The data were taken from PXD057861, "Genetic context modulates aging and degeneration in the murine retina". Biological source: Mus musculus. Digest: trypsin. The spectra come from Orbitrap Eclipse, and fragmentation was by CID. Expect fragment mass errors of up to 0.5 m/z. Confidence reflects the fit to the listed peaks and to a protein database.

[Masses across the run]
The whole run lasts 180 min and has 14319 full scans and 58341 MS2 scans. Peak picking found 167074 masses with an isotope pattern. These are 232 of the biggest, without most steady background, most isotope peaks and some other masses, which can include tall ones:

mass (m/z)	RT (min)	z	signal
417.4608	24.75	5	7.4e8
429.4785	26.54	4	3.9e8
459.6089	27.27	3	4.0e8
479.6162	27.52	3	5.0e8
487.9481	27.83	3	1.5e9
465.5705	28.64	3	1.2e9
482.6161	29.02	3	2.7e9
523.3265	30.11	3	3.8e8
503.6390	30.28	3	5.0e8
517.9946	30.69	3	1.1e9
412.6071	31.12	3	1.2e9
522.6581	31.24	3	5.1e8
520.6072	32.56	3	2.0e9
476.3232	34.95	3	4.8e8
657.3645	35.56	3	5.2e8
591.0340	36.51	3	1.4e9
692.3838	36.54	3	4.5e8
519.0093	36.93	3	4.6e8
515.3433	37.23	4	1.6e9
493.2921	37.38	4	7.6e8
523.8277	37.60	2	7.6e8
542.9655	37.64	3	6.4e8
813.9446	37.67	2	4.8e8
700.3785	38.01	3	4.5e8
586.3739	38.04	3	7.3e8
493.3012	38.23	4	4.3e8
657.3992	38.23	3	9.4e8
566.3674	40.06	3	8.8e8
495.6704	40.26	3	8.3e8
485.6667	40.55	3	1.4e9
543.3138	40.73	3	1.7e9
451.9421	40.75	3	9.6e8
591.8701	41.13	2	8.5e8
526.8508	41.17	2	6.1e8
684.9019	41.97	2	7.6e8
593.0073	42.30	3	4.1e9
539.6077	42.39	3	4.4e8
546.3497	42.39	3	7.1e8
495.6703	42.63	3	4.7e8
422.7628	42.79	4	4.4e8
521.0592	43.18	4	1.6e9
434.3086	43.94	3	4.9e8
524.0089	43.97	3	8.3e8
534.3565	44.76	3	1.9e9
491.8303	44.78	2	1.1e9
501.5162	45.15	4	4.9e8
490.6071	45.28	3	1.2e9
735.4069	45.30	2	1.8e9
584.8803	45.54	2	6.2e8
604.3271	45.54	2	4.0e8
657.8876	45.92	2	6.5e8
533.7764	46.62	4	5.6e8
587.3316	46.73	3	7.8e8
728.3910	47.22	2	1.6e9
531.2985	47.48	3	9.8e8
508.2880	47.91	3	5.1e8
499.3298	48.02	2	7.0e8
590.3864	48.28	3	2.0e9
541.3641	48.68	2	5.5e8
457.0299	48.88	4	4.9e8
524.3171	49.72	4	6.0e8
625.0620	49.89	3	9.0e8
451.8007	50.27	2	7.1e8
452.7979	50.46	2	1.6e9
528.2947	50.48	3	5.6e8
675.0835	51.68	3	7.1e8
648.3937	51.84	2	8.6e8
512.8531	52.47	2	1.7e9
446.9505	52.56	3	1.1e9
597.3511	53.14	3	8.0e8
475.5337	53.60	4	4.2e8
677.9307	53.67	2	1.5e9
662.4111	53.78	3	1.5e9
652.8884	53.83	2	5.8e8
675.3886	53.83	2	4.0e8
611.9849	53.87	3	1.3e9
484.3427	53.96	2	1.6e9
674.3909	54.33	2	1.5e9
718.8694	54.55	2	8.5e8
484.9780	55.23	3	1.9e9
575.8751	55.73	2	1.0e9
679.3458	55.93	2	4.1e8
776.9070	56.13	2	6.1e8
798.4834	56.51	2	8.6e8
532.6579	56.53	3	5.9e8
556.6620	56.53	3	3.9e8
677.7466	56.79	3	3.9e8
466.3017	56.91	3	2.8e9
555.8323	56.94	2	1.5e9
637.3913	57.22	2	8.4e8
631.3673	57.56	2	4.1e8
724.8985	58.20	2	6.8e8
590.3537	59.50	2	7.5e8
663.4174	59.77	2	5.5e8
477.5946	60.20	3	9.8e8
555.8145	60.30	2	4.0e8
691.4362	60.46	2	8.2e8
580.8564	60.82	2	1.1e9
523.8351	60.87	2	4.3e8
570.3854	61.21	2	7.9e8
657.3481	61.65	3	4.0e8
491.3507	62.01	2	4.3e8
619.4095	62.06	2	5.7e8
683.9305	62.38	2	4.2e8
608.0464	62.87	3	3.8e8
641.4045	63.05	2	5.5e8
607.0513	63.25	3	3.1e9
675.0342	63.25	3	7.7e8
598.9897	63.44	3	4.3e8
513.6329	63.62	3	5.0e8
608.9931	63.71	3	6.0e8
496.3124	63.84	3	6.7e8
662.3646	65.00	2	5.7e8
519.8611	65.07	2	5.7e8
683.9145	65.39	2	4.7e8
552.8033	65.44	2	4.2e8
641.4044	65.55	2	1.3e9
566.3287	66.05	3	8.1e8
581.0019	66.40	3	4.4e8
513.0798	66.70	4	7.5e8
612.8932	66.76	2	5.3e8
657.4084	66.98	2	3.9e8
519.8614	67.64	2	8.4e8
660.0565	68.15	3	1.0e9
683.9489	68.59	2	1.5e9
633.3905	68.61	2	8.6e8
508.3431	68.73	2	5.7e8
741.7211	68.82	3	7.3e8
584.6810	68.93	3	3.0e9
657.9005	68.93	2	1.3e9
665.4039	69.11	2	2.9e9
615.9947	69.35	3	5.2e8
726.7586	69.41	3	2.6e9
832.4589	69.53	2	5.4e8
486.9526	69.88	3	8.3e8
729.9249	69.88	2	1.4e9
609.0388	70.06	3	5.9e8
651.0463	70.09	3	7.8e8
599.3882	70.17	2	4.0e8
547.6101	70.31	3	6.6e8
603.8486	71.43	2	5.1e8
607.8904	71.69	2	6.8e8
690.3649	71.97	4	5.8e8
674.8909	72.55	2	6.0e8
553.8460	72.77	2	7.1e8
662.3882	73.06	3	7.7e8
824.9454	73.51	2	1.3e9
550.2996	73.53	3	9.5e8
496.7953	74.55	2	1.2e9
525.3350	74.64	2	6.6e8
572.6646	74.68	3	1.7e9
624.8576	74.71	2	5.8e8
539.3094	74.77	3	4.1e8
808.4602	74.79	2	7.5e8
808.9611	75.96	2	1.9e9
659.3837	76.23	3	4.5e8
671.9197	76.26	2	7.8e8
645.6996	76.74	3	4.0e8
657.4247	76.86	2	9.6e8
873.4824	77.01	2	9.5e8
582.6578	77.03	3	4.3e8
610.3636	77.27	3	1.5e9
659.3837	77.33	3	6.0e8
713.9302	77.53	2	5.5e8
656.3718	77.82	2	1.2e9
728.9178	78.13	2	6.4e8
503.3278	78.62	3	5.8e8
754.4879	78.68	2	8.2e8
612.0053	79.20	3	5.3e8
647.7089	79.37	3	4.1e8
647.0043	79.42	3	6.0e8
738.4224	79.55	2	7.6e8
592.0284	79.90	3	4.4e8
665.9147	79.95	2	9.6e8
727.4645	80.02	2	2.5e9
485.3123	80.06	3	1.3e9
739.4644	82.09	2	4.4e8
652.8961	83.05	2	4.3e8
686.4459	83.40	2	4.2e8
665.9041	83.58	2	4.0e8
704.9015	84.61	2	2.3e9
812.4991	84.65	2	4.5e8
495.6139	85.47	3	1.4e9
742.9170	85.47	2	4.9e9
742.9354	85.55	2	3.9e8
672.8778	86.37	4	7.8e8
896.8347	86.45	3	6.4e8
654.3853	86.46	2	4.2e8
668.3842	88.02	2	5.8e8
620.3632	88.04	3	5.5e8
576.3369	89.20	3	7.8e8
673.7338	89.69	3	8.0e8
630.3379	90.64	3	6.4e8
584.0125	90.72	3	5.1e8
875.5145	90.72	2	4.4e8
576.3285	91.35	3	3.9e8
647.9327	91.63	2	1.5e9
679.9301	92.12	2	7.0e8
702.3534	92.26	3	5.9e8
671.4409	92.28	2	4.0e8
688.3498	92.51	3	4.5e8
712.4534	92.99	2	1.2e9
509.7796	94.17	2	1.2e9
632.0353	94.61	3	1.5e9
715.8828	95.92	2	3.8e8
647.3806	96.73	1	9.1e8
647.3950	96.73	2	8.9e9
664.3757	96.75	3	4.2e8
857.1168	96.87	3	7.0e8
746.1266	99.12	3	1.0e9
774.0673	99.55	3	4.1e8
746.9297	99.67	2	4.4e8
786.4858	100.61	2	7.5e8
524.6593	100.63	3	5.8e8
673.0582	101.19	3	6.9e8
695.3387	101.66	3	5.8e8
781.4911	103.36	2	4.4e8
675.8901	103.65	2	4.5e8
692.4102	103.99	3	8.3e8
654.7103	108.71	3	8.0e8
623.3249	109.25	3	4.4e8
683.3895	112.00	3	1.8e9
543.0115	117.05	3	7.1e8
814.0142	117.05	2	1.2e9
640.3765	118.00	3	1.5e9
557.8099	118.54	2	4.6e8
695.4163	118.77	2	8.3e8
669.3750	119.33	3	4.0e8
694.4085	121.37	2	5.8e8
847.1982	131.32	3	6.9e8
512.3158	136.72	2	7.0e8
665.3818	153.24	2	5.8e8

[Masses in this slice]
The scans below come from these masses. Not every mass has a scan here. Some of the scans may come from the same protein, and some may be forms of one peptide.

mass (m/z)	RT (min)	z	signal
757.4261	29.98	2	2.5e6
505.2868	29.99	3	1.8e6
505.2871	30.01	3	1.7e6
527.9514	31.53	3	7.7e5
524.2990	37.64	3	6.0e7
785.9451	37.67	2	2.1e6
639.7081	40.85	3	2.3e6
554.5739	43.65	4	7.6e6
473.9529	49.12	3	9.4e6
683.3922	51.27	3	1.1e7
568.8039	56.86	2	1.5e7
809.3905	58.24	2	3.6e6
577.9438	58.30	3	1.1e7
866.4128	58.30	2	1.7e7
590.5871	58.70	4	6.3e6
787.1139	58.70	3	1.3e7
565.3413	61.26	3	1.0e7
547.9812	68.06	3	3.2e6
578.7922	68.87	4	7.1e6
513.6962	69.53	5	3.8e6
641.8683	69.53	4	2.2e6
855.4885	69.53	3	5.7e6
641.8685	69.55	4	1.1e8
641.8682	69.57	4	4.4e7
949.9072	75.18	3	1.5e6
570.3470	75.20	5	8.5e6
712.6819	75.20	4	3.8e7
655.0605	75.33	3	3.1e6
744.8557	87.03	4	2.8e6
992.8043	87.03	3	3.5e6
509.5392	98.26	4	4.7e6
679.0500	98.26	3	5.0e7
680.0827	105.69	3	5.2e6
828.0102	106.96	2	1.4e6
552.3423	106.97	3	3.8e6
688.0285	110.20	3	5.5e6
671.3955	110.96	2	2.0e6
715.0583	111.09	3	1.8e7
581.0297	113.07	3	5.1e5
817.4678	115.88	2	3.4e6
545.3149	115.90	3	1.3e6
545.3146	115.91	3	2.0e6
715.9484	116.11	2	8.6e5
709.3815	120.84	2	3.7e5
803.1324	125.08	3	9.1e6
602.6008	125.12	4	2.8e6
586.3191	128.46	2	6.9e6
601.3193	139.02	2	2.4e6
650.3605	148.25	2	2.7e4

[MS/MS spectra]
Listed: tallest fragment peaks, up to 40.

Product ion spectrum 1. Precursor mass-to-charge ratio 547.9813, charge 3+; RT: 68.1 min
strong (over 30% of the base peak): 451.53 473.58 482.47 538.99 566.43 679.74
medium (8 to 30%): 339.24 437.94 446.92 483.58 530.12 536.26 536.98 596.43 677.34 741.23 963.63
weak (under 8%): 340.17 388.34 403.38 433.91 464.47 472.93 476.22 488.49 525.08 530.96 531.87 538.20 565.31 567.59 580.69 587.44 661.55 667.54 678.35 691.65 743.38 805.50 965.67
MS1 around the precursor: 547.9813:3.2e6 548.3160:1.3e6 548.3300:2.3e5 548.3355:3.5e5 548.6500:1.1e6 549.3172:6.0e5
Explained peaks: 482.47 b7^2; 538.99 b8^2; 566.43 y2; 473.58 b7-H2O^2; 451.53 y1; 437.94 b6-H2O^2; 530.12 b8-H2O^2; 446.92 b6^2; 963.63 b7; 596.43 b9^2; 587.44 b9-H2O^2; 805.50 b5; 567.59 y2 isotope; 661.55 y3-H2O; 403.38 b5^2
Peptide matches:
1. (tmtpro)-SDALNSAIDK(tmtpro) (0.85)

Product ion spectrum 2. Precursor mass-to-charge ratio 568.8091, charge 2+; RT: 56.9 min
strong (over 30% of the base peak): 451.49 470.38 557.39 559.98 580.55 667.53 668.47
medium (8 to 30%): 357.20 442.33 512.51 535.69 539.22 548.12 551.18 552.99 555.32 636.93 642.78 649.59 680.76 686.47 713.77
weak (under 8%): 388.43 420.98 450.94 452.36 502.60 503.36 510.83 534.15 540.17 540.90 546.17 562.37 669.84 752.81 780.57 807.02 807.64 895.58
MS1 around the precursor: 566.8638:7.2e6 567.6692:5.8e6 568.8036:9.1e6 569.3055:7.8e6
Explained peaks: 667.53 y3; 470.38 b4; 451.49 y1; 557.39 b5; 559.98 precursor-H2O^2; 580.55 y2; 668.47 y3 isotope; 357.20 b3; 512.51 y6^2; 442.33 a4; 649.59 y3-H2O; 686.47 b6; 895.58 y5; 780.57 y4
Peptide matches:
1. (ac)-AQDLSEK(tmtpro) (0.99)
From: Guanine nucleotide-binding protein G(I)/G(S)/G(O) subunit gamma-T2 (Gngt2, Q61017)

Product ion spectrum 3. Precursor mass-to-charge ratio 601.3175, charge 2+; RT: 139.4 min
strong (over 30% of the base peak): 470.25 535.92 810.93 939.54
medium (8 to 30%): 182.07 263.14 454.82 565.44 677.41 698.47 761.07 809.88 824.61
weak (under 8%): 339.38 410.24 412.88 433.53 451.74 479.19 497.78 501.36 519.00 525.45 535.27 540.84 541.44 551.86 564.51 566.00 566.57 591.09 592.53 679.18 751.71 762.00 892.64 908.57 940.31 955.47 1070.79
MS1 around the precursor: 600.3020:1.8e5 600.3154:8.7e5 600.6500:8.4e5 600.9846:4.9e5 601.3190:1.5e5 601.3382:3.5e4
Explained peaks: 939.54 b5; 677.41 b3; 824.61 b4; 263.14 y2; 592.53 precursor-H2O^2
Peptide matches:
1. (tmtpro)-QMIFDML (0.99)
From: Cyclic nucleotide-gated channel beta-1 (Cngb1, E1AZ71)

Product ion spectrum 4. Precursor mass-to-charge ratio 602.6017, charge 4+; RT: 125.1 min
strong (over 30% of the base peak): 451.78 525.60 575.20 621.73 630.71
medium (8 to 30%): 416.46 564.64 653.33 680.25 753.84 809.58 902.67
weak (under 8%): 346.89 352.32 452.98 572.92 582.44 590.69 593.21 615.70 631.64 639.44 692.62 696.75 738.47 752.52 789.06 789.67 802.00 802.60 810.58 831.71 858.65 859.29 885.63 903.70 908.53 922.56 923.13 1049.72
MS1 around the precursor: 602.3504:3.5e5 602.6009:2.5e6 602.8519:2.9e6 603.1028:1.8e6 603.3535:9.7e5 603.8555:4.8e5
Explained peaks: 575.20 b8^2; 451.78 y1; 630.71 y11^2; 525.60 b7^2; 621.73 y3; 680.25 y12^2; 753.84 y13^2; 902.67 b6; 564.64 y2; 416.46 b5^2; 692.62 y4; 590.69 b3; 831.71 b5; 903.70 b6 isotope; 1049.72 b7; 858.65 b15^2
Peptide matches:
1. (tmtpro)-IGDLQAFVGPDAGGIAGLK(tmtpro) (0.99)
From: a variant or close relative of Amino acid transporter heavy chain SLC3A2 (Slc3a2, P10852)

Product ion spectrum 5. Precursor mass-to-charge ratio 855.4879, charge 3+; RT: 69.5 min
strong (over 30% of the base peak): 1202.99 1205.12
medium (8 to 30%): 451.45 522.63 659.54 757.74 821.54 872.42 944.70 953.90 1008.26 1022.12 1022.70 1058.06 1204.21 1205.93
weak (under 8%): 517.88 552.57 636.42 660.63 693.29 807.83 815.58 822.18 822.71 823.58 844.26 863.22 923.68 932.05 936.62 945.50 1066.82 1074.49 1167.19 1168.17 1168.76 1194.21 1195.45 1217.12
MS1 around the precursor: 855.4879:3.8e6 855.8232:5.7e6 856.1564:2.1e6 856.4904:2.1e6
Explained peaks: 1058.06 b12^2; 659.54 y3; 944.70 b10-H2O^2; 522.63 y2; 757.74 b7^2; 872.42 b9^2; 1022.12 b11^2; 953.90 b10^2; 451.45 y1; 821.54 b8^2; 693.29 b6^2; 1074.49 y12^2; 863.22 b9-H2O^2; 660.63 y3 isotope; 923.68 y5
Peptide matches:
1. (tmtpro)-LYK(tmtpro)EELEQTYHAK(tmtpro) (0.99)
From: Lamin-B1 (Lmnb1, P14733)

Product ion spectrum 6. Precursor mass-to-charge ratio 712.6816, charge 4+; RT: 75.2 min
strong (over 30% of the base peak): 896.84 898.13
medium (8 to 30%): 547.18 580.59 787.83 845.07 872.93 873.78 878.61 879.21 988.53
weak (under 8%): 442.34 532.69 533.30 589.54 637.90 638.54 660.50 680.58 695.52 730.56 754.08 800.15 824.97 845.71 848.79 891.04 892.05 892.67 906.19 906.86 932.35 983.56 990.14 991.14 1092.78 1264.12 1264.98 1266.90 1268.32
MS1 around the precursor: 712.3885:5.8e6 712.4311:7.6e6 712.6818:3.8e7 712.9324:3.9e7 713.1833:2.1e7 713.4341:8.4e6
Explained peaks: 547.18 b5^2; 878.61 y10^2; 580.59 y4^2; 787.83 b10^2; 845.07 b11^2; 637.90 y5^2; 754.08 y12^3; 589.54 b3; 660.50 b4; 1092.78 b5; 695.52 y6^2
Peptide matches:
1. (tmtpro)-ANVAK(tmtpro)PGLVDDFEK(tmtpro)K(tmtpro) (0.99)
From: ATP synthase peripheral stalk subunit d, mitochondrial (Atp5pd, Q9DCX2)

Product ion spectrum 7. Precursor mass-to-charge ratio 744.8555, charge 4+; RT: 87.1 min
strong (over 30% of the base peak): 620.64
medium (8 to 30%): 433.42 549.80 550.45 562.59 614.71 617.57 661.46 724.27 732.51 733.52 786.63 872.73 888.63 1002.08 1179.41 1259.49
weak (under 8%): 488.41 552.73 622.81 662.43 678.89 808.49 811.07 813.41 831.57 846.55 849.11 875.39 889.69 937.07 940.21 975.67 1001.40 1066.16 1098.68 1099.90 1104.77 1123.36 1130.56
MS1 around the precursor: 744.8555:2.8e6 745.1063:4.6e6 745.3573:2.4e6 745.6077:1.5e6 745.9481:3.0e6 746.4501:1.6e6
Explained peaks: 620.64 b3; 732.51 y6; 872.73 y15^2; 614.71 y11^2; 661.46 y5; 562.59 y4; 888.63 y8; 1179.41 y20^2; 617.57 b8^2; 733.52 y6 isotope; 433.42 y3; 1098.68 y10; 678.89 y12^2; 1130.56 y19^2; 937.07 y16^2; 889.69 y8 isotope; 662.43 y5 isotope; 811.07 b11^2; 846.55 b5; 1123.36 b17^2; 940.21 b13^2; 1104.77 b7; 975.67 b6; 831.57 y7; 1066.16 y18^2
Peptide matches:
1. (tmtpro)-TTIPEEEEEEEEEPIGVAVEEER (0.99)
From: Lamin-B1 (Lmnb1, P14733)

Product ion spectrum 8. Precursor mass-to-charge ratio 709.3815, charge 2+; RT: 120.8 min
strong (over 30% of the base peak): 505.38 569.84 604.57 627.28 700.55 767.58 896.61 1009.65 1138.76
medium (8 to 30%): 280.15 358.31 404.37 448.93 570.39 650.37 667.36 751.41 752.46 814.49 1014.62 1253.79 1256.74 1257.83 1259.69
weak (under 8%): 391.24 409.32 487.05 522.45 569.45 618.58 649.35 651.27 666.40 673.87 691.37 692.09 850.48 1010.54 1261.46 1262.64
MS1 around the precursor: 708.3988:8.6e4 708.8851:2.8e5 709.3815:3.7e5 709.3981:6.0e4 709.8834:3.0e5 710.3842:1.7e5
Explained peaks: 505.38 b2; 896.61 b5; 1138.76 b7; 1009.65 b6; 700.55 precursor-H2O^2; 604.57 b3; 767.58 b4; 1014.62 y8; 280.15 y2; 404.37 b1; 814.49 y6; 522.45 y4; 409.32 y3; 391.24 y3-H2O; 1010.54 b6 isotope
Peptide matches:
1. (tmtpro)-VTVYELENF (0.99)
From: Beta-crystallin B3 (Crybb3, Q9JJU9)

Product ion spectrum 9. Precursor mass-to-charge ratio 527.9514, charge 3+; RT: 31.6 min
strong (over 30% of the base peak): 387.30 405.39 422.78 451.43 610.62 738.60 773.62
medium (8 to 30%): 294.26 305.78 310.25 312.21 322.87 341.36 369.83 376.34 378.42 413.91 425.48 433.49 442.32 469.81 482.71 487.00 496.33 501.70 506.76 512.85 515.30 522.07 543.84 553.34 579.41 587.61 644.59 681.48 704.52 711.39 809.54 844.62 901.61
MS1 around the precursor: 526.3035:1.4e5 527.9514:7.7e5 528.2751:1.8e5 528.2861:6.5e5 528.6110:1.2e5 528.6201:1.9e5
Explained peaks: 610.62 y6; 451.43 b8^2; 738.60 y8; 422.78 b7^2; 773.62 b6; 405.39 y9^2 or a2; 681.48 y7; 587.61 b4; 644.59 b5; 369.83 y8^2; 704.52 b14^2; 809.54 y9; 341.36 y7^2; 433.49 b2; 413.91 b7-H2O^2; 425.48 y3; 487.00 b9^2; 844.62 b7; 901.61 b8; 579.41 b12^2
Peptide matches:
1. (tmtpro)-AGPGGEAGAGGALHR (0.99)
From: Zinc finger protein 219 (Znf219, Q6IQX8)

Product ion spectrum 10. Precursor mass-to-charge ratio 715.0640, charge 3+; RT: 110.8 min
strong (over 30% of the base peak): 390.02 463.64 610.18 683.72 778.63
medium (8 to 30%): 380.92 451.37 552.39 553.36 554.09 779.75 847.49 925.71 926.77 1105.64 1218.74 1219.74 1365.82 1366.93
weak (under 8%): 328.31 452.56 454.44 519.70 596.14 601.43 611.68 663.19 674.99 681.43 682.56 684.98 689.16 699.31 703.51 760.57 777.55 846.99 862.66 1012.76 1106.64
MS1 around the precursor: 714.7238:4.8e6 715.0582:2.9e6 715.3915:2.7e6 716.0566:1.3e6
Explained peaks: 683.72 b9^2; 610.18 b8^2; 778.63 y4; 390.02 y4^2; 463.64 y5^2; 553.36 b7^2; 779.75 y4 isotope; 1365.82 b9; 925.71 y5; 1218.74 b8; 451.37 y1; 1219.74 b8 isotope; 926.77 y5 isotope; 552.39 y2; 1105.64 b7; 1106.64 b7 isotope; 681.43 y3; 760.57 y4-H2O; 862.66 b5; 452.56 y1 isotope; 689.16 y9-H2O^2; 846.99 b12^2; 682.56 y3 isotope
Peptide matches:
1. (tmtpro)-TIDDLNEIFPETK(tmtpro) (0.99)
From: ATP synthase peripheral stalk subunit d, mitochondrial (Atp5pd, Q9DCX2)

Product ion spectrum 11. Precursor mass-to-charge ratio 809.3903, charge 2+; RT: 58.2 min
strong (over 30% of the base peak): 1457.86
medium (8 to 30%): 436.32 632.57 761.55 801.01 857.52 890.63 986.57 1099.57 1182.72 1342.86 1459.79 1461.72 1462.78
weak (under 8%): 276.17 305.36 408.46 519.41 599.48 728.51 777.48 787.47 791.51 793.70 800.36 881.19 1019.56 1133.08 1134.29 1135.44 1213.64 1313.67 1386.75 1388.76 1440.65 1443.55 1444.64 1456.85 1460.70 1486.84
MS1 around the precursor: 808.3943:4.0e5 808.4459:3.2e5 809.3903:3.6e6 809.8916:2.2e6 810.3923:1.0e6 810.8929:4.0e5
Explained peaks: 1342.86 b8; 1182.72 y9; 986.57 b5; 632.57 y5; 761.55 y6; 436.32 b1; 857.52 b4; 1099.57 b6; 890.63 y7; 728.51 b3; 1019.56 y8; 276.17 y2; 408.46 a1; 1213.64 b7; 599.48 b2; 519.41 y4
Peptide matches:
1. (tmtpro)-MYEEEINETR (0.99)
From: Lamin-B1 (Lmnb1, P14733)

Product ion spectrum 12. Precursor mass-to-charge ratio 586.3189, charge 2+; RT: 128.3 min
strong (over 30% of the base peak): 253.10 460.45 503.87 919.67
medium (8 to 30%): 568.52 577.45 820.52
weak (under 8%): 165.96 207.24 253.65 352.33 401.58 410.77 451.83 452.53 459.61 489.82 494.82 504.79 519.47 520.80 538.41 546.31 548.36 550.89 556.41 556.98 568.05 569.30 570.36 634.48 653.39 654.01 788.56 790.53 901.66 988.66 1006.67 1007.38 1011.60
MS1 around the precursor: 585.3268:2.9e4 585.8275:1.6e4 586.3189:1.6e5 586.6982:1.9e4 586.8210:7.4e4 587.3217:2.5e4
Explained peaks: 919.67 b5; 253.10 y2; 577.45 precursor-H2O^2; 820.52 b4; 1006.67 b6; 634.48 b3; 352.33 y3; 519.47 b2; 988.66 b6-H2O
Peptide matches:
1. (tmtpro)-TIDWVSF (0.99)
From: ATP synthase peripheral stalk subunit d, mitochondrial (Atp5pd, Q9DCX2)

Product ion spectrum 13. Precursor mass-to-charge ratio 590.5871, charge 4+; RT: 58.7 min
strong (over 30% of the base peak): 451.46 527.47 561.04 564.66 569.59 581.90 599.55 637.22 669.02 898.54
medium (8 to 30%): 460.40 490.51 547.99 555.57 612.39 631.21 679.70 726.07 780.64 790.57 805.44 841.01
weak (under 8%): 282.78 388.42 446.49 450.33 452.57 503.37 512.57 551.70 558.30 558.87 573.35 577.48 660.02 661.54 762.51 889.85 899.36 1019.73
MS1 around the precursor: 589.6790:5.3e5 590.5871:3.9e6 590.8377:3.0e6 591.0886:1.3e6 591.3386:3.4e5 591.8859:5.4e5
Explained peaks: 451.46 y1; 669.02 b6^2; 898.54 b10^2; 564.66 y2; 612.39 b5^2; 679.70 y3; 790.57 b8^2; 726.07 b7^2; 490.51 b3^2; 547.99 b4^2; 841.01 b9^2; 780.64 y4; 282.78 y2^2; 452.57 y1 isotope; 660.02 b6-H2O^2; 512.57 y6^2; 661.54 y3-H2O; 762.51 y4-H2O; 889.85 b10-H2O^2
Peptide matches:
1. (tmtpro)-NQK(tmtpro)DEINETDLK(tmtpro) (0.99)
From: Amino acid transporter heavy chain SLC3A2 (Slc3a2, P10852)

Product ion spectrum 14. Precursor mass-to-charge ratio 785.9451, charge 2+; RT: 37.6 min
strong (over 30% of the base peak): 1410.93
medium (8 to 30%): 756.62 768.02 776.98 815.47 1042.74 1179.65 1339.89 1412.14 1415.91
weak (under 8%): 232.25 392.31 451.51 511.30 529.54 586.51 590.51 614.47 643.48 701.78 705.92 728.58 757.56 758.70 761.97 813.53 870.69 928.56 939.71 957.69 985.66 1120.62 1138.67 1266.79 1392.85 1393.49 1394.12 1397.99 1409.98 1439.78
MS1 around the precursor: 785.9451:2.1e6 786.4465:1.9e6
Explained peaks: 1042.74 y8; 776.98 precursor-H2O^2; 756.62 b5; 815.47 y5; 1179.65 y9; 985.66 y7; 701.78 y3; 1120.62 b9; 451.51 y1; 392.31 b1; 813.53 b6; 758.70 y4; 529.54 b2; 928.56 y6; 643.48 b4; 870.69 b7; 614.47 y2; 590.51 y9^2; 586.51 b3; 939.71 b8-H2O; 957.69 b8; 757.56 b5 isotope
Peptide matches:
1. (tmtpro)-SHGGLGGSYK(tmtpro) (0.99)
From: Beta-crystallin B3 (Crybb3, Q9JJU9)

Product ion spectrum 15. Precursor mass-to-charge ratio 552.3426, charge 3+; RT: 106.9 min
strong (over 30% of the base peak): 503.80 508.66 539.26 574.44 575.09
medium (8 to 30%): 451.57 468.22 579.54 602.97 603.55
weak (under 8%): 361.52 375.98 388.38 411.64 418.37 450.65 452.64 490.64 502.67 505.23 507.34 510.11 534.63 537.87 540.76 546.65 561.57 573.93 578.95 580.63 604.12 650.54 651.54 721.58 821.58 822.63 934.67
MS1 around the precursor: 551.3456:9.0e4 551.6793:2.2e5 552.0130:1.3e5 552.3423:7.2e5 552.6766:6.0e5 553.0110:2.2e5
Explained peaks: 508.66 y2; 539.26 b8^2; 503.80 b7^2; 574.44 b9^2; 468.22 b6^2; 451.57 y1; 602.97 b10^2; 579.54 y3; 650.54 y4; 411.64 b5^2; 580.63 y3 isotope; 821.58 b5; 452.64 y1 isotope; 822.63 b5 isotope; 721.58 y5; 934.67 b6
Peptide matches:
1. (tmtpro)-LFNAALAAAGK(tmtpro) (0.99)
From: Cyclic nucleotide-gated channel beta-1 (Cngb1, E1AZ71)

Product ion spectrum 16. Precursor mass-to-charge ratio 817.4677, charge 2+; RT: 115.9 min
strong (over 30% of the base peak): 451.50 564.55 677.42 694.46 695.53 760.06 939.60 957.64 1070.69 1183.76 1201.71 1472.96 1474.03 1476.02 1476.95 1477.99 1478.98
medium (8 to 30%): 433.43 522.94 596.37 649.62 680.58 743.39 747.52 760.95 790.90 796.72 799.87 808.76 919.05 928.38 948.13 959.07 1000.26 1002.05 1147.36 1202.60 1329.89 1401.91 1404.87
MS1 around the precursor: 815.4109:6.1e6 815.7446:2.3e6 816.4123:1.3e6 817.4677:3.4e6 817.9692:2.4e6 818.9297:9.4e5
Against scan 3, the neutral mass is about 432.30 Da heavier. Recurring here: scan 3's b3 and b5. Shifted by that mass: that scan's y2 to 695.53 (y3 here).
Explained peaks: 939.60 b5; 695.53 y3; 957.64 y5; 1070.69 y6 or b6; 451.50 y1; 564.55 y2; 677.42 b3; 1183.76 b7; 1201.71 y7; 433.43 b1; 808.76 precursor-H2O^2; 649.62 a3; 1202.60 y7 isotope
Peptide matches:
1. (tmtpro)-QMIFDMLK(tmtpro) (0.99)
From: Cyclic nucleotide-gated channel beta-1 (Cngb1, E1AZ71)

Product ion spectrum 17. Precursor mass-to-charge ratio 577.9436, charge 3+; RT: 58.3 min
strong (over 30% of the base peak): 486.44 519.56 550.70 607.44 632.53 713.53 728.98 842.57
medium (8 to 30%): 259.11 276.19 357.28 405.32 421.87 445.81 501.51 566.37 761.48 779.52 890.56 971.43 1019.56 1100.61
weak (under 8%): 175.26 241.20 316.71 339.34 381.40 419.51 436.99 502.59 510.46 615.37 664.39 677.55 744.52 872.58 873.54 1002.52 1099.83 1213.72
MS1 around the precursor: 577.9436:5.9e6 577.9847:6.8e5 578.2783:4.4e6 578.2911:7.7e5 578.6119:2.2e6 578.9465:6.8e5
Against scan 11, the neutral mass is about 114.04 Da heavier. Shared peaks include that scan's y2, y4, y5, y6, y7 and y8. Moved by the same mass: scan 11's b2 to 713.53 (b3 here), b3 to 842.57 (b4 here), b4 to 971.43 (b5 here), b5 to 1100.61 (b6 here), b6 to 1213.72 (b7 here).
Explained peaks: 550.70 b6^2 or b2; 519.56 y4; 607.44 b7^2; 632.53 y5; 486.44 b5^2; 713.53 b3; 842.57 b4; 728.98 b9^2; 761.48 y6; 421.87 b4^2; 1100.61 b6; 890.56 y7; 779.52 b10^2; 357.28 b3^2; 405.32 y3; 971.43 b5; 501.51 y8-H2O^2 or y4-H2O; 1019.56 y8; 276.19 y2; 259.11 y2-NH3; 445.81 y7^2; 436.99 y7-H2O^2; 510.46 y8^2; 381.40 y6^2; 872.58 y7-H2O; 175.26 y1; 664.39 b8^2; 1002.52 y8-NH3; 615.37 y5-NH3; 316.71 y5^2; 744.52 y6-NH3; 419.51 b1; 1213.72 b7
Peptide matches:
1. (tmtpro)-NMYEEEINETR (0.99)
From: Lamin-B1 (Lmnb1, P14733)

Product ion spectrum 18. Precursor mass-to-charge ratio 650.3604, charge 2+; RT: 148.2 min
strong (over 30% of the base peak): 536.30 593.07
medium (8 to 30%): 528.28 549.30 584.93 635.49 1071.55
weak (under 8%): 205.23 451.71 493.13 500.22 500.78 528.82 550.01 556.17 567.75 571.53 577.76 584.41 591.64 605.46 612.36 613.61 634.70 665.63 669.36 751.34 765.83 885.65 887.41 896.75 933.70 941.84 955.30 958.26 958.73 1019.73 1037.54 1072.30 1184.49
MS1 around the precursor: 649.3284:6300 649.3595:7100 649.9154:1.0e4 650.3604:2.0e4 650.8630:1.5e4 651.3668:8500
Explained peaks: none made
Peptide matches: unassigned

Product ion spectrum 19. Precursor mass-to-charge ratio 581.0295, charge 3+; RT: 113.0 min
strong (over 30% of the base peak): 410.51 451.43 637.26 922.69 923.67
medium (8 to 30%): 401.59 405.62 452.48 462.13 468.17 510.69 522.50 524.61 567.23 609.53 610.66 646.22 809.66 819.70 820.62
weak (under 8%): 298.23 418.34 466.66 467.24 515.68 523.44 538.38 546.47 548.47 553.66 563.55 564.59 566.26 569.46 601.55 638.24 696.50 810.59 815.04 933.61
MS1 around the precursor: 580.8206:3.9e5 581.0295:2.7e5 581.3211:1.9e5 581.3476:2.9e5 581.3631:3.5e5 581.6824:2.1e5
Explained peaks: 410.51 y5^2; 922.69 b5; 451.43 y1; 923.67 b5 isotope; 637.26 b9-H2O^2; 462.13 b5^2; 567.23 b7^2; 610.66 b8^2; 819.70 y5; 522.50 y2; 646.22 b9^2; 401.59 y5-H2O^2; 809.66 b4; 452.48 y1 isotope; 609.53 y3; 510.69 b6^2; 820.62 y5 isotope; 810.59 b4 isotope; 696.50 b3; 601.55 b8-H2O^2
Peptide matches:
1. (tmtpro)-DLYLIPLSAK(tmtpro) (0.99)
From: Death-inducer obliterator 1 (Dido1, Q8C9B9)

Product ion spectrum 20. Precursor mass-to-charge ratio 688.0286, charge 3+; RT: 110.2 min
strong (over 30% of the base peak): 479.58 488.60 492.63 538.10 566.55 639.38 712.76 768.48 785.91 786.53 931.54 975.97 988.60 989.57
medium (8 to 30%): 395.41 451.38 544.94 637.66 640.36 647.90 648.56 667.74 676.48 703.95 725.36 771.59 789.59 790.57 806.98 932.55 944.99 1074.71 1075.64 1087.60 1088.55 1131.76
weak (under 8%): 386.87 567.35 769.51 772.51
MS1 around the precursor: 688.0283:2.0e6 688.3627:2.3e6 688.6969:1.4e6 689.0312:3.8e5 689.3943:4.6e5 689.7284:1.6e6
Explained peaks: 538.10 b7^2; 988.60 y8; 639.38 y5; 989.57 y8 isotope; 566.55 b8^2; 712.76 b10^2; 931.54 y7; 768.48 y6; 785.91 b11^2; 789.59 b5; 647.90 b9^2; 640.36 y5 isotope; 932.55 y7 isotope; 637.66 y10^2; 771.59 b5-H2O; 790.57 b5 isotope; 1131.76 b8; 1087.60 y9; 1088.55 y9 isotope; 395.41 y3 or b5^2; 1074.71 b7; 769.51 y6 isotope
Peptide matches:
1. (tmtpro)-VINGTWVGYEFPGYR (0.99)
From: Beta-crystallin B3 (Crybb3, Q9JJU9)

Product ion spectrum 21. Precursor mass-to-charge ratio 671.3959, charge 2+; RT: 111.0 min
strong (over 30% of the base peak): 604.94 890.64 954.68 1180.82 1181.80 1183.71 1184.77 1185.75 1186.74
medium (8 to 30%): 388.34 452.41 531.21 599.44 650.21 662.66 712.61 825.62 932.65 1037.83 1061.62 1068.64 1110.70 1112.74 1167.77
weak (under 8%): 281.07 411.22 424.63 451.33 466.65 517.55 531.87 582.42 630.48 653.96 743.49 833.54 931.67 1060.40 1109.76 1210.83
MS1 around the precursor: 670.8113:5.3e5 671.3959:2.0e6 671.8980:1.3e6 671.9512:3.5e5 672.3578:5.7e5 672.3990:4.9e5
Explained peaks: 954.68 b5; 890.64 y7; 712.61 b3; 452.41 b1; 662.66 precursor-H2O^2; 825.62 b4; 388.34 y3; 1068.64 b6; 1167.77 b7; 599.44 b2; 630.48 y5; 743.49 y6; 517.55 y4; 582.42 b2-NH3
Peptide matches:
1. (tmtpro)-FFLLENVR (0.99)
From: DNA (cytosine-5)-methyltransferase 1 (Dnmt1, P13864)

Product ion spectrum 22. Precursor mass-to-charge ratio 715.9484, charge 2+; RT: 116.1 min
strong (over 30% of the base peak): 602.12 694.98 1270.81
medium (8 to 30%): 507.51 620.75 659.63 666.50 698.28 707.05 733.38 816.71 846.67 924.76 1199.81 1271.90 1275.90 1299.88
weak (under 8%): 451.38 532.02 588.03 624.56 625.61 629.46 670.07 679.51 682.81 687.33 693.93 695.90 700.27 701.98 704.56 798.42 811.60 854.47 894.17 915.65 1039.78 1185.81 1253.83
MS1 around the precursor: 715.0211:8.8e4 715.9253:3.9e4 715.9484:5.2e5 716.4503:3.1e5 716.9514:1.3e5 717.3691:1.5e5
Explained peaks: 602.12 b8^2; 924.76 y8; 507.51 b2; 733.38 b4; 698.28 y6; 707.05 precursor-H2O^2; 620.75 b3; 1299.88 b9; 846.67 b5; 1185.81 b8-NH3; 915.65 b6-H2O; 1039.78 y9; 811.60 y7
Peptide matches:
1. (tmtpro)-SDILLSLRPL (0.99)
From: Beta-crystallin B3 (Crybb3, Q9JJU9)

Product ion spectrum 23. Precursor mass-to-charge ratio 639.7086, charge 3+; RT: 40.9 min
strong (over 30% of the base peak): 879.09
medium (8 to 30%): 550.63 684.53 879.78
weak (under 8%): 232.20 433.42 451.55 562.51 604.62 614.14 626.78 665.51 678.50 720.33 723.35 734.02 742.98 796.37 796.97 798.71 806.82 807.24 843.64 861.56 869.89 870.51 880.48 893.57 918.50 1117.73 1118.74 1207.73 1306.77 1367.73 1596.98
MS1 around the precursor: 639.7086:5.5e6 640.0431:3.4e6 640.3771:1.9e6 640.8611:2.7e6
Explained peaks: 684.53 b6^2; 550.63 y2; 678.50 y6^2; 451.55 y1; 614.14 y5^2
Peptide matches:
1. (tmtpro)-QEEK(tmtpro)EDVK(tmtpro) (0.99)
From: ATP synthase peripheral stalk subunit d, mitochondrial (Atp5pd, Q9DCX2)

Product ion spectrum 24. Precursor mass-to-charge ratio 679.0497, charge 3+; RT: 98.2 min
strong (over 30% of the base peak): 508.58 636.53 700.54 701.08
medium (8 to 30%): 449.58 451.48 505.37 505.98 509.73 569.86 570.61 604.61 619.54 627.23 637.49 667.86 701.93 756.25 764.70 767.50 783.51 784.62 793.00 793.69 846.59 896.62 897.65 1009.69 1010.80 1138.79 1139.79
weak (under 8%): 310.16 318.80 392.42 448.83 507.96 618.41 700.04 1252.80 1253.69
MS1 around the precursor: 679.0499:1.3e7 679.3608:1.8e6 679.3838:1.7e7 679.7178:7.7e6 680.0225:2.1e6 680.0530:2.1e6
Compared with scan 8, this peptide measures about 617.38 Da heavier. Recurring here: that scan's b3, b4, b5, b6 and b7. Moved by the same mass: scan 8's y2 to 897.65 (y5 here).
Explained peaks: 508.58 y2; 700.54 b9^2; 636.53 y3; 896.62 b5; 570.61 y7^2; 1009.69 b6; 451.48 y1; 569.86 b7^2; 897.65 y5; 509.73 y2 isotope; 793.00 b11^2; 1138.79 b7; 764.70 b10^2; 637.49 y3 isotope; 627.23 b8^2; 1010.80 b6 isotope; 604.61 b3; 449.58 y5^2; 619.54 y3-NH3; 783.51 y4; 767.50 b4; 392.42 y4^2; 448.83 b5^2; 1252.80 b8; 1253.69 b8 isotope; 318.80 y3^2
Peptide matches:
1. (tmtpro)-VTVYELENFQGK(tmtpro) (0.99)
From: Beta-crystallin B3 (Crybb3, Q9JJU9)

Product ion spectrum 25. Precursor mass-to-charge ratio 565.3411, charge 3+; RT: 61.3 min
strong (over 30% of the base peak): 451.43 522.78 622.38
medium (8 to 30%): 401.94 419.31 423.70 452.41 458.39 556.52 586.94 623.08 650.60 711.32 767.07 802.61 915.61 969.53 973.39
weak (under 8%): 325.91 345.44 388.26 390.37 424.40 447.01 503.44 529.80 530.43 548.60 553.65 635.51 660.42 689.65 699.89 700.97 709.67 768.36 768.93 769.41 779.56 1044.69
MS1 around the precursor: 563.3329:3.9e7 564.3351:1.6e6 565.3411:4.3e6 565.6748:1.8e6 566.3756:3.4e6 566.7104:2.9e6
Explained peaks: 622.38 b8^2; 451.43 y1; 522.78 b6^2; 458.39 b5^2; 401.94 b4^2; 452.41 y1 isotope; 586.94 b7^2; 650.60 y3; 802.61 b4; 915.61 b5; 779.56 y4; 689.65 b3; 390.37 y4^2; 503.44 y6^2; 325.91 y3^2; 447.01 y5^2; 1044.69 b6
Peptide matches:
1. (tmtpro)-QQQLLEQAK(tmtpro) (0.99)
From: Cyclic nucleotide-gated channel beta-1 (Cngb1, E1AZ71)

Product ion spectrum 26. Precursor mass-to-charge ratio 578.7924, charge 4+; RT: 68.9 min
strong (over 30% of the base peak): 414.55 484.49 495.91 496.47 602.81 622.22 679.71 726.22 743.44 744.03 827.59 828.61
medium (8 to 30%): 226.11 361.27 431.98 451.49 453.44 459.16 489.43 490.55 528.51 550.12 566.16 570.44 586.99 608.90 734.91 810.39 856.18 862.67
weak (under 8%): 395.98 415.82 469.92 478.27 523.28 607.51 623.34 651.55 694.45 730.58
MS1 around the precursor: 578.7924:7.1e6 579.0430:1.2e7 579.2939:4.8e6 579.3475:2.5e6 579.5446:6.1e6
Explained peaks: 414.55 y7^2 or a1; 743.44 b9^2; 827.59 y7; 679.71 b8^2; 828.61 y7 isotope; 586.99 b6^2; 489.43 y4; 856.18 b11^2; 361.27 y3; 730.58 y6; 478.27 y8^2
Peptide matches:
1. (tmtpro)-HWNEWDANQPQLQSVR (0.99)
From: Beta-crystallin B3 (Crybb3, Q9JJU9)

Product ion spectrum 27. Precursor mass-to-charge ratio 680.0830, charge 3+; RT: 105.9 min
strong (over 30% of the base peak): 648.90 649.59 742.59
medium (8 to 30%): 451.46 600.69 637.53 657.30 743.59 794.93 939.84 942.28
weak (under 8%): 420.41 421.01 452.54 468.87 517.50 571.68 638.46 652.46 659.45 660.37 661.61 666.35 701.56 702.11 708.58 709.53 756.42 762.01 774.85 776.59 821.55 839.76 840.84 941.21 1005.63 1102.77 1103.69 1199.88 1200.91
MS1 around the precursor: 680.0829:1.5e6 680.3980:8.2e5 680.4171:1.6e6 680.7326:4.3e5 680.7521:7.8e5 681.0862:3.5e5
Explained peaks: 742.59 b4; 648.90 y9^2; 743.59 b4 isotope; 637.53 y2; 451.46 y1; 600.69 y8^2 or b9-H2O^2; 794.93 b12^2; 657.30 b10-H2O^2; 701.56 b11^2; 708.58 y3; 517.50 b2; 468.87 b6^2; 709.53 y3 isotope; 452.54 y1 isotope; 638.46 y2 isotope; 1102.77 y7; 839.76 b5; 1005.63 y6; 1103.69 y7 isotope
Peptide matches:
1. (tmtpro)-VLPQPPPPSLAWK(tmtpro) (0.99)
From: Cyclic nucleotide-gated channel beta-1 (Cngb1, E1AZ71)

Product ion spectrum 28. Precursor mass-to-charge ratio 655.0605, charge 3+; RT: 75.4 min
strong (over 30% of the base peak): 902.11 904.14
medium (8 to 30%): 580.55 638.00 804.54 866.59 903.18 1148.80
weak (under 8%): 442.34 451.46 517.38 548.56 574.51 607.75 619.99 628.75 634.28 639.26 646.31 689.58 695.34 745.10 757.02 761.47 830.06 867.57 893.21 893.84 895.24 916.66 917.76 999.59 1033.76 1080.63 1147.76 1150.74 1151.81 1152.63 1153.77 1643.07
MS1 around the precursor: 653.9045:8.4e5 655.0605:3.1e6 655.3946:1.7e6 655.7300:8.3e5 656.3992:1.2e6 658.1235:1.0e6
Explained peaks: 580.55 y4^2; 638.00 y5^2; 804.54 b5; 866.59 y2-NH3; 689.58 b4; 451.46 y1; 757.02 b8^2; 867.57 y2-NH3 isotope; 442.34 y2^2; 1080.63 b7; 745.10 y7^2; 574.51 b3
Peptide matches:
1. (tmtpro)-GLVDDFEK(tmtpro)K(tmtpro) (0.98)
From: ATP synthase peripheral stalk subunit d, mitochondrial (Atp5pd, Q9DCX2)

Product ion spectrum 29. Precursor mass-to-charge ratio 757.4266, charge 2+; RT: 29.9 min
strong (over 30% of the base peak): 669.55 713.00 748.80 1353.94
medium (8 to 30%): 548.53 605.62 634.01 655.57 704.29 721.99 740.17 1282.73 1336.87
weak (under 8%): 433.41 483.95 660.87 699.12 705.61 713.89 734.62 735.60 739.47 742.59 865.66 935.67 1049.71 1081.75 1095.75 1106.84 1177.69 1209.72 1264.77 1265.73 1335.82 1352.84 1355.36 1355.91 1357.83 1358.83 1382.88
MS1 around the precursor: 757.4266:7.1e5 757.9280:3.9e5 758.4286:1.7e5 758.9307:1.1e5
Explained peaks: 669.55 b7^2; 713.00 b8^2; 748.80 precursor-H2O^2; 605.62 b5^2; 548.53 y6 or b4^2; 634.01 b6^2; 1081.75 y8; 433.41 b1; 1095.75 b4; 1209.72 b5; 865.66 b2
Peptide matches:
1. (tmtpro)-QK(tmtpro)TENGASA (0.95)
From: Ptms protein (Ptms, Q66JR8)

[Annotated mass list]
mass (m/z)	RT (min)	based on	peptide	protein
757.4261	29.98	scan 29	(tmtpro)-QK(tmtpro)TENGASA	Ptms
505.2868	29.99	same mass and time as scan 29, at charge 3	(tmtpro)-QK(tmtpro)TENGASA	Ptms
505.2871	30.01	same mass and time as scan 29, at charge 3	(tmtpro)-QK(tmtpro)TENGASA	Ptms
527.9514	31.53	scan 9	(tmtpro)-AGPGGEAGAGGALHR	Znf219
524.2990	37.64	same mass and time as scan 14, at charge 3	(tmtpro)-SHGGLGGSYK(tmtpro)	Crybb3
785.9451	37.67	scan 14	(tmtpro)-SHGGLGGSYK(tmtpro)	Crybb3
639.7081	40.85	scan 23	(tmtpro)-QEEK(tmtpro)EDVK(tmtpro)	Atp5pd
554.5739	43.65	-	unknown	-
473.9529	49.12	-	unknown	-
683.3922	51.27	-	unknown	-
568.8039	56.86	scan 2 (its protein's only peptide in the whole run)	(ac)-AQDLSEK(tmtpro)	Gngt2 (rests on one peptide)
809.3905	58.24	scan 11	(tmtpro)-MYEEEINETR	Lmnb1
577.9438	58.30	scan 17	(tmtpro)-NMYEEEINETR	Lmnb1
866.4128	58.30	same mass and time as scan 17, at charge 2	(tmtpro)-NMYEEEINETR	Lmnb1
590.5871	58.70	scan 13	(tmtpro)-NQK(tmtpro)DEINETDLK(tmtpro)	Slc3a2
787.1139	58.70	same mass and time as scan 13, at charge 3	(tmtpro)-NQK(tmtpro)DEINETDLK(tmtpro)	Slc3a2
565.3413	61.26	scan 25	(tmtpro)-QQQLLEQAK(tmtpro)	Cngb1
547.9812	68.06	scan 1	(tmtpro)-SDALNSAIDK(tmtpro)	-
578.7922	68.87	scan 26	(tmtpro)-HWNEWDANQPQLQSVR	Crybb3
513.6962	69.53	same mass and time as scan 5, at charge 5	(tmtpro)-LYK(tmtpro)EELEQTYHAK(tmtpro)	Lmnb1
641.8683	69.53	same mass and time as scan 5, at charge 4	(tmtpro)-LYK(tmtpro)EELEQTYHAK(tmtpro)	Lmnb1
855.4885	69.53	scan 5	(tmtpro)-LYK(tmtpro)EELEQTYHAK(tmtpro)	Lmnb1
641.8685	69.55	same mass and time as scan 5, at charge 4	(tmtpro)-LYK(tmtpro)EELEQTYHAK(tmtpro)	Lmnb1
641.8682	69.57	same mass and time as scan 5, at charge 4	(tmtpro)-LYK(tmtpro)EELEQTYHAK(tmtpro)	Lmnb1
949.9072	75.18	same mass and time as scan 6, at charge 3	(tmtpro)-ANVAK(tmtpro)PGLVDDFEK(tmtpro)K(tmtpro)	Atp5pd
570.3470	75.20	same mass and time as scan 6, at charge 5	(tmtpro)-ANVAK(tmtpro)PGLVDDFEK(tmtpro)K(tmtpro)	Atp5pd
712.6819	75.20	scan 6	(tmtpro)-ANVAK(tmtpro)PGLVDDFEK(tmtpro)K(tmtpro)	Atp5pd
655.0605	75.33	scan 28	(tmtpro)-GLVDDFEK(tmtpro)K(tmtpro)	Atp5pd
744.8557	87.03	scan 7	(tmtpro)-TTIPEEEEEEEEEPIGVAVEEER	Lmnb1
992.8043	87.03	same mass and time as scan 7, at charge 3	(tmtpro)-TTIPEEEEEEEEEPIGVAVEEER	Lmnb1
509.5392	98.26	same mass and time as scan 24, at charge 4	(tmtpro)-VTVYELENFQGK(tmtpro)	Crybb3
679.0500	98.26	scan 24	(tmtpro)-VTVYELENFQGK(tmtpro)	Crybb3
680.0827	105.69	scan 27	(tmtpro)-VLPQPPPPSLAWK(tmtpro)	Cngb1
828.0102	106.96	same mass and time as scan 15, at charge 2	(tmtpro)-LFNAALAAAGK(tmtpro)	Cngb1
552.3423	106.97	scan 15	(tmtpro)-LFNAALAAAGK(tmtpro)	Cngb1
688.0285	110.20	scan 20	(tmtpro)-VINGTWVGYEFPGYR	Crybb3
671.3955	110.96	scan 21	(tmtpro)-FFLLENVR	Dnmt1
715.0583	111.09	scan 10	(tmtpro)-TIDDLNEIFPETK(tmtpro)	Atp5pd
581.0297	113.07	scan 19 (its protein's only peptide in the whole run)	(tmtpro)-DLYLIPLSAK(tmtpro)	Dido1 (rests on one peptide)
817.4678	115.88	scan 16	(tmtpro)-QMIFDMLK(tmtpro)	Cngb1
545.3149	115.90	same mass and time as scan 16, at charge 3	(tmtpro)-QMIFDMLK(tmtpro)	Cngb1
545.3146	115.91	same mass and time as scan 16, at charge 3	(tmtpro)-QMIFDMLK(tmtpro)	Cngb1
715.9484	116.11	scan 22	(tmtpro)-SDILLSLRPL	Crybb3
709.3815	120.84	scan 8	(tmtpro)-VTVYELENF	Crybb3
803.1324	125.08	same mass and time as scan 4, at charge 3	(tmtpro)-IGDLQAFVGPDAGGIAGLK(tmtpro)	a variant or close relative of Slc3a2
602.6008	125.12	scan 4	(tmtpro)-IGDLQAFVGPDAGGIAGLK(tmtpro)	a variant or close relative of Slc3a2
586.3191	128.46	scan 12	(tmtpro)-TIDWVSF	Atp5pd
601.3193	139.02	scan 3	(tmtpro)-QMIFDML	Cngb1
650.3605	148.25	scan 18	unknown	-

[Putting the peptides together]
- Scans 3, 15, 16, 25 and 27: 5 peptides of Cyclic nucleotide-gated channel beta-1 (Cngb1, E1AZ71). These scans cover residues 209-221, 1045-1052, 1184-1194 and 1224-1232 of its 1325 residues.
- Scans 4 and 13: 2 peptides of Amino acid transporter heavy chain SLC3A2 (Slc3a2, P10852) or of its close relatives.
- Scans 5, 7, 11 and 17: 4 peptides of Lamin-B1 (Lmnb1, P14733). These scans cover residues 211-221, 260-272 and 549-571 of its 588 residues.
- Scans 6, 10, 12, 23 and 28: 5 peptides of ATP synthase peripheral stalk subunit d, mitochondrial (Atp5pd, Q9DCX2). These scans cover residues 10-16, 59-73, 92-99 and 132-144 of its 161 residues.
- Scans 8, 14, 20, 22, 24 and 26: 6 peptides of Beta-crystallin B3 (Crybb3, Q9JJU9). These scans cover residues 16-37, 98-107, 153-167 and 180-195 of its 211 residues.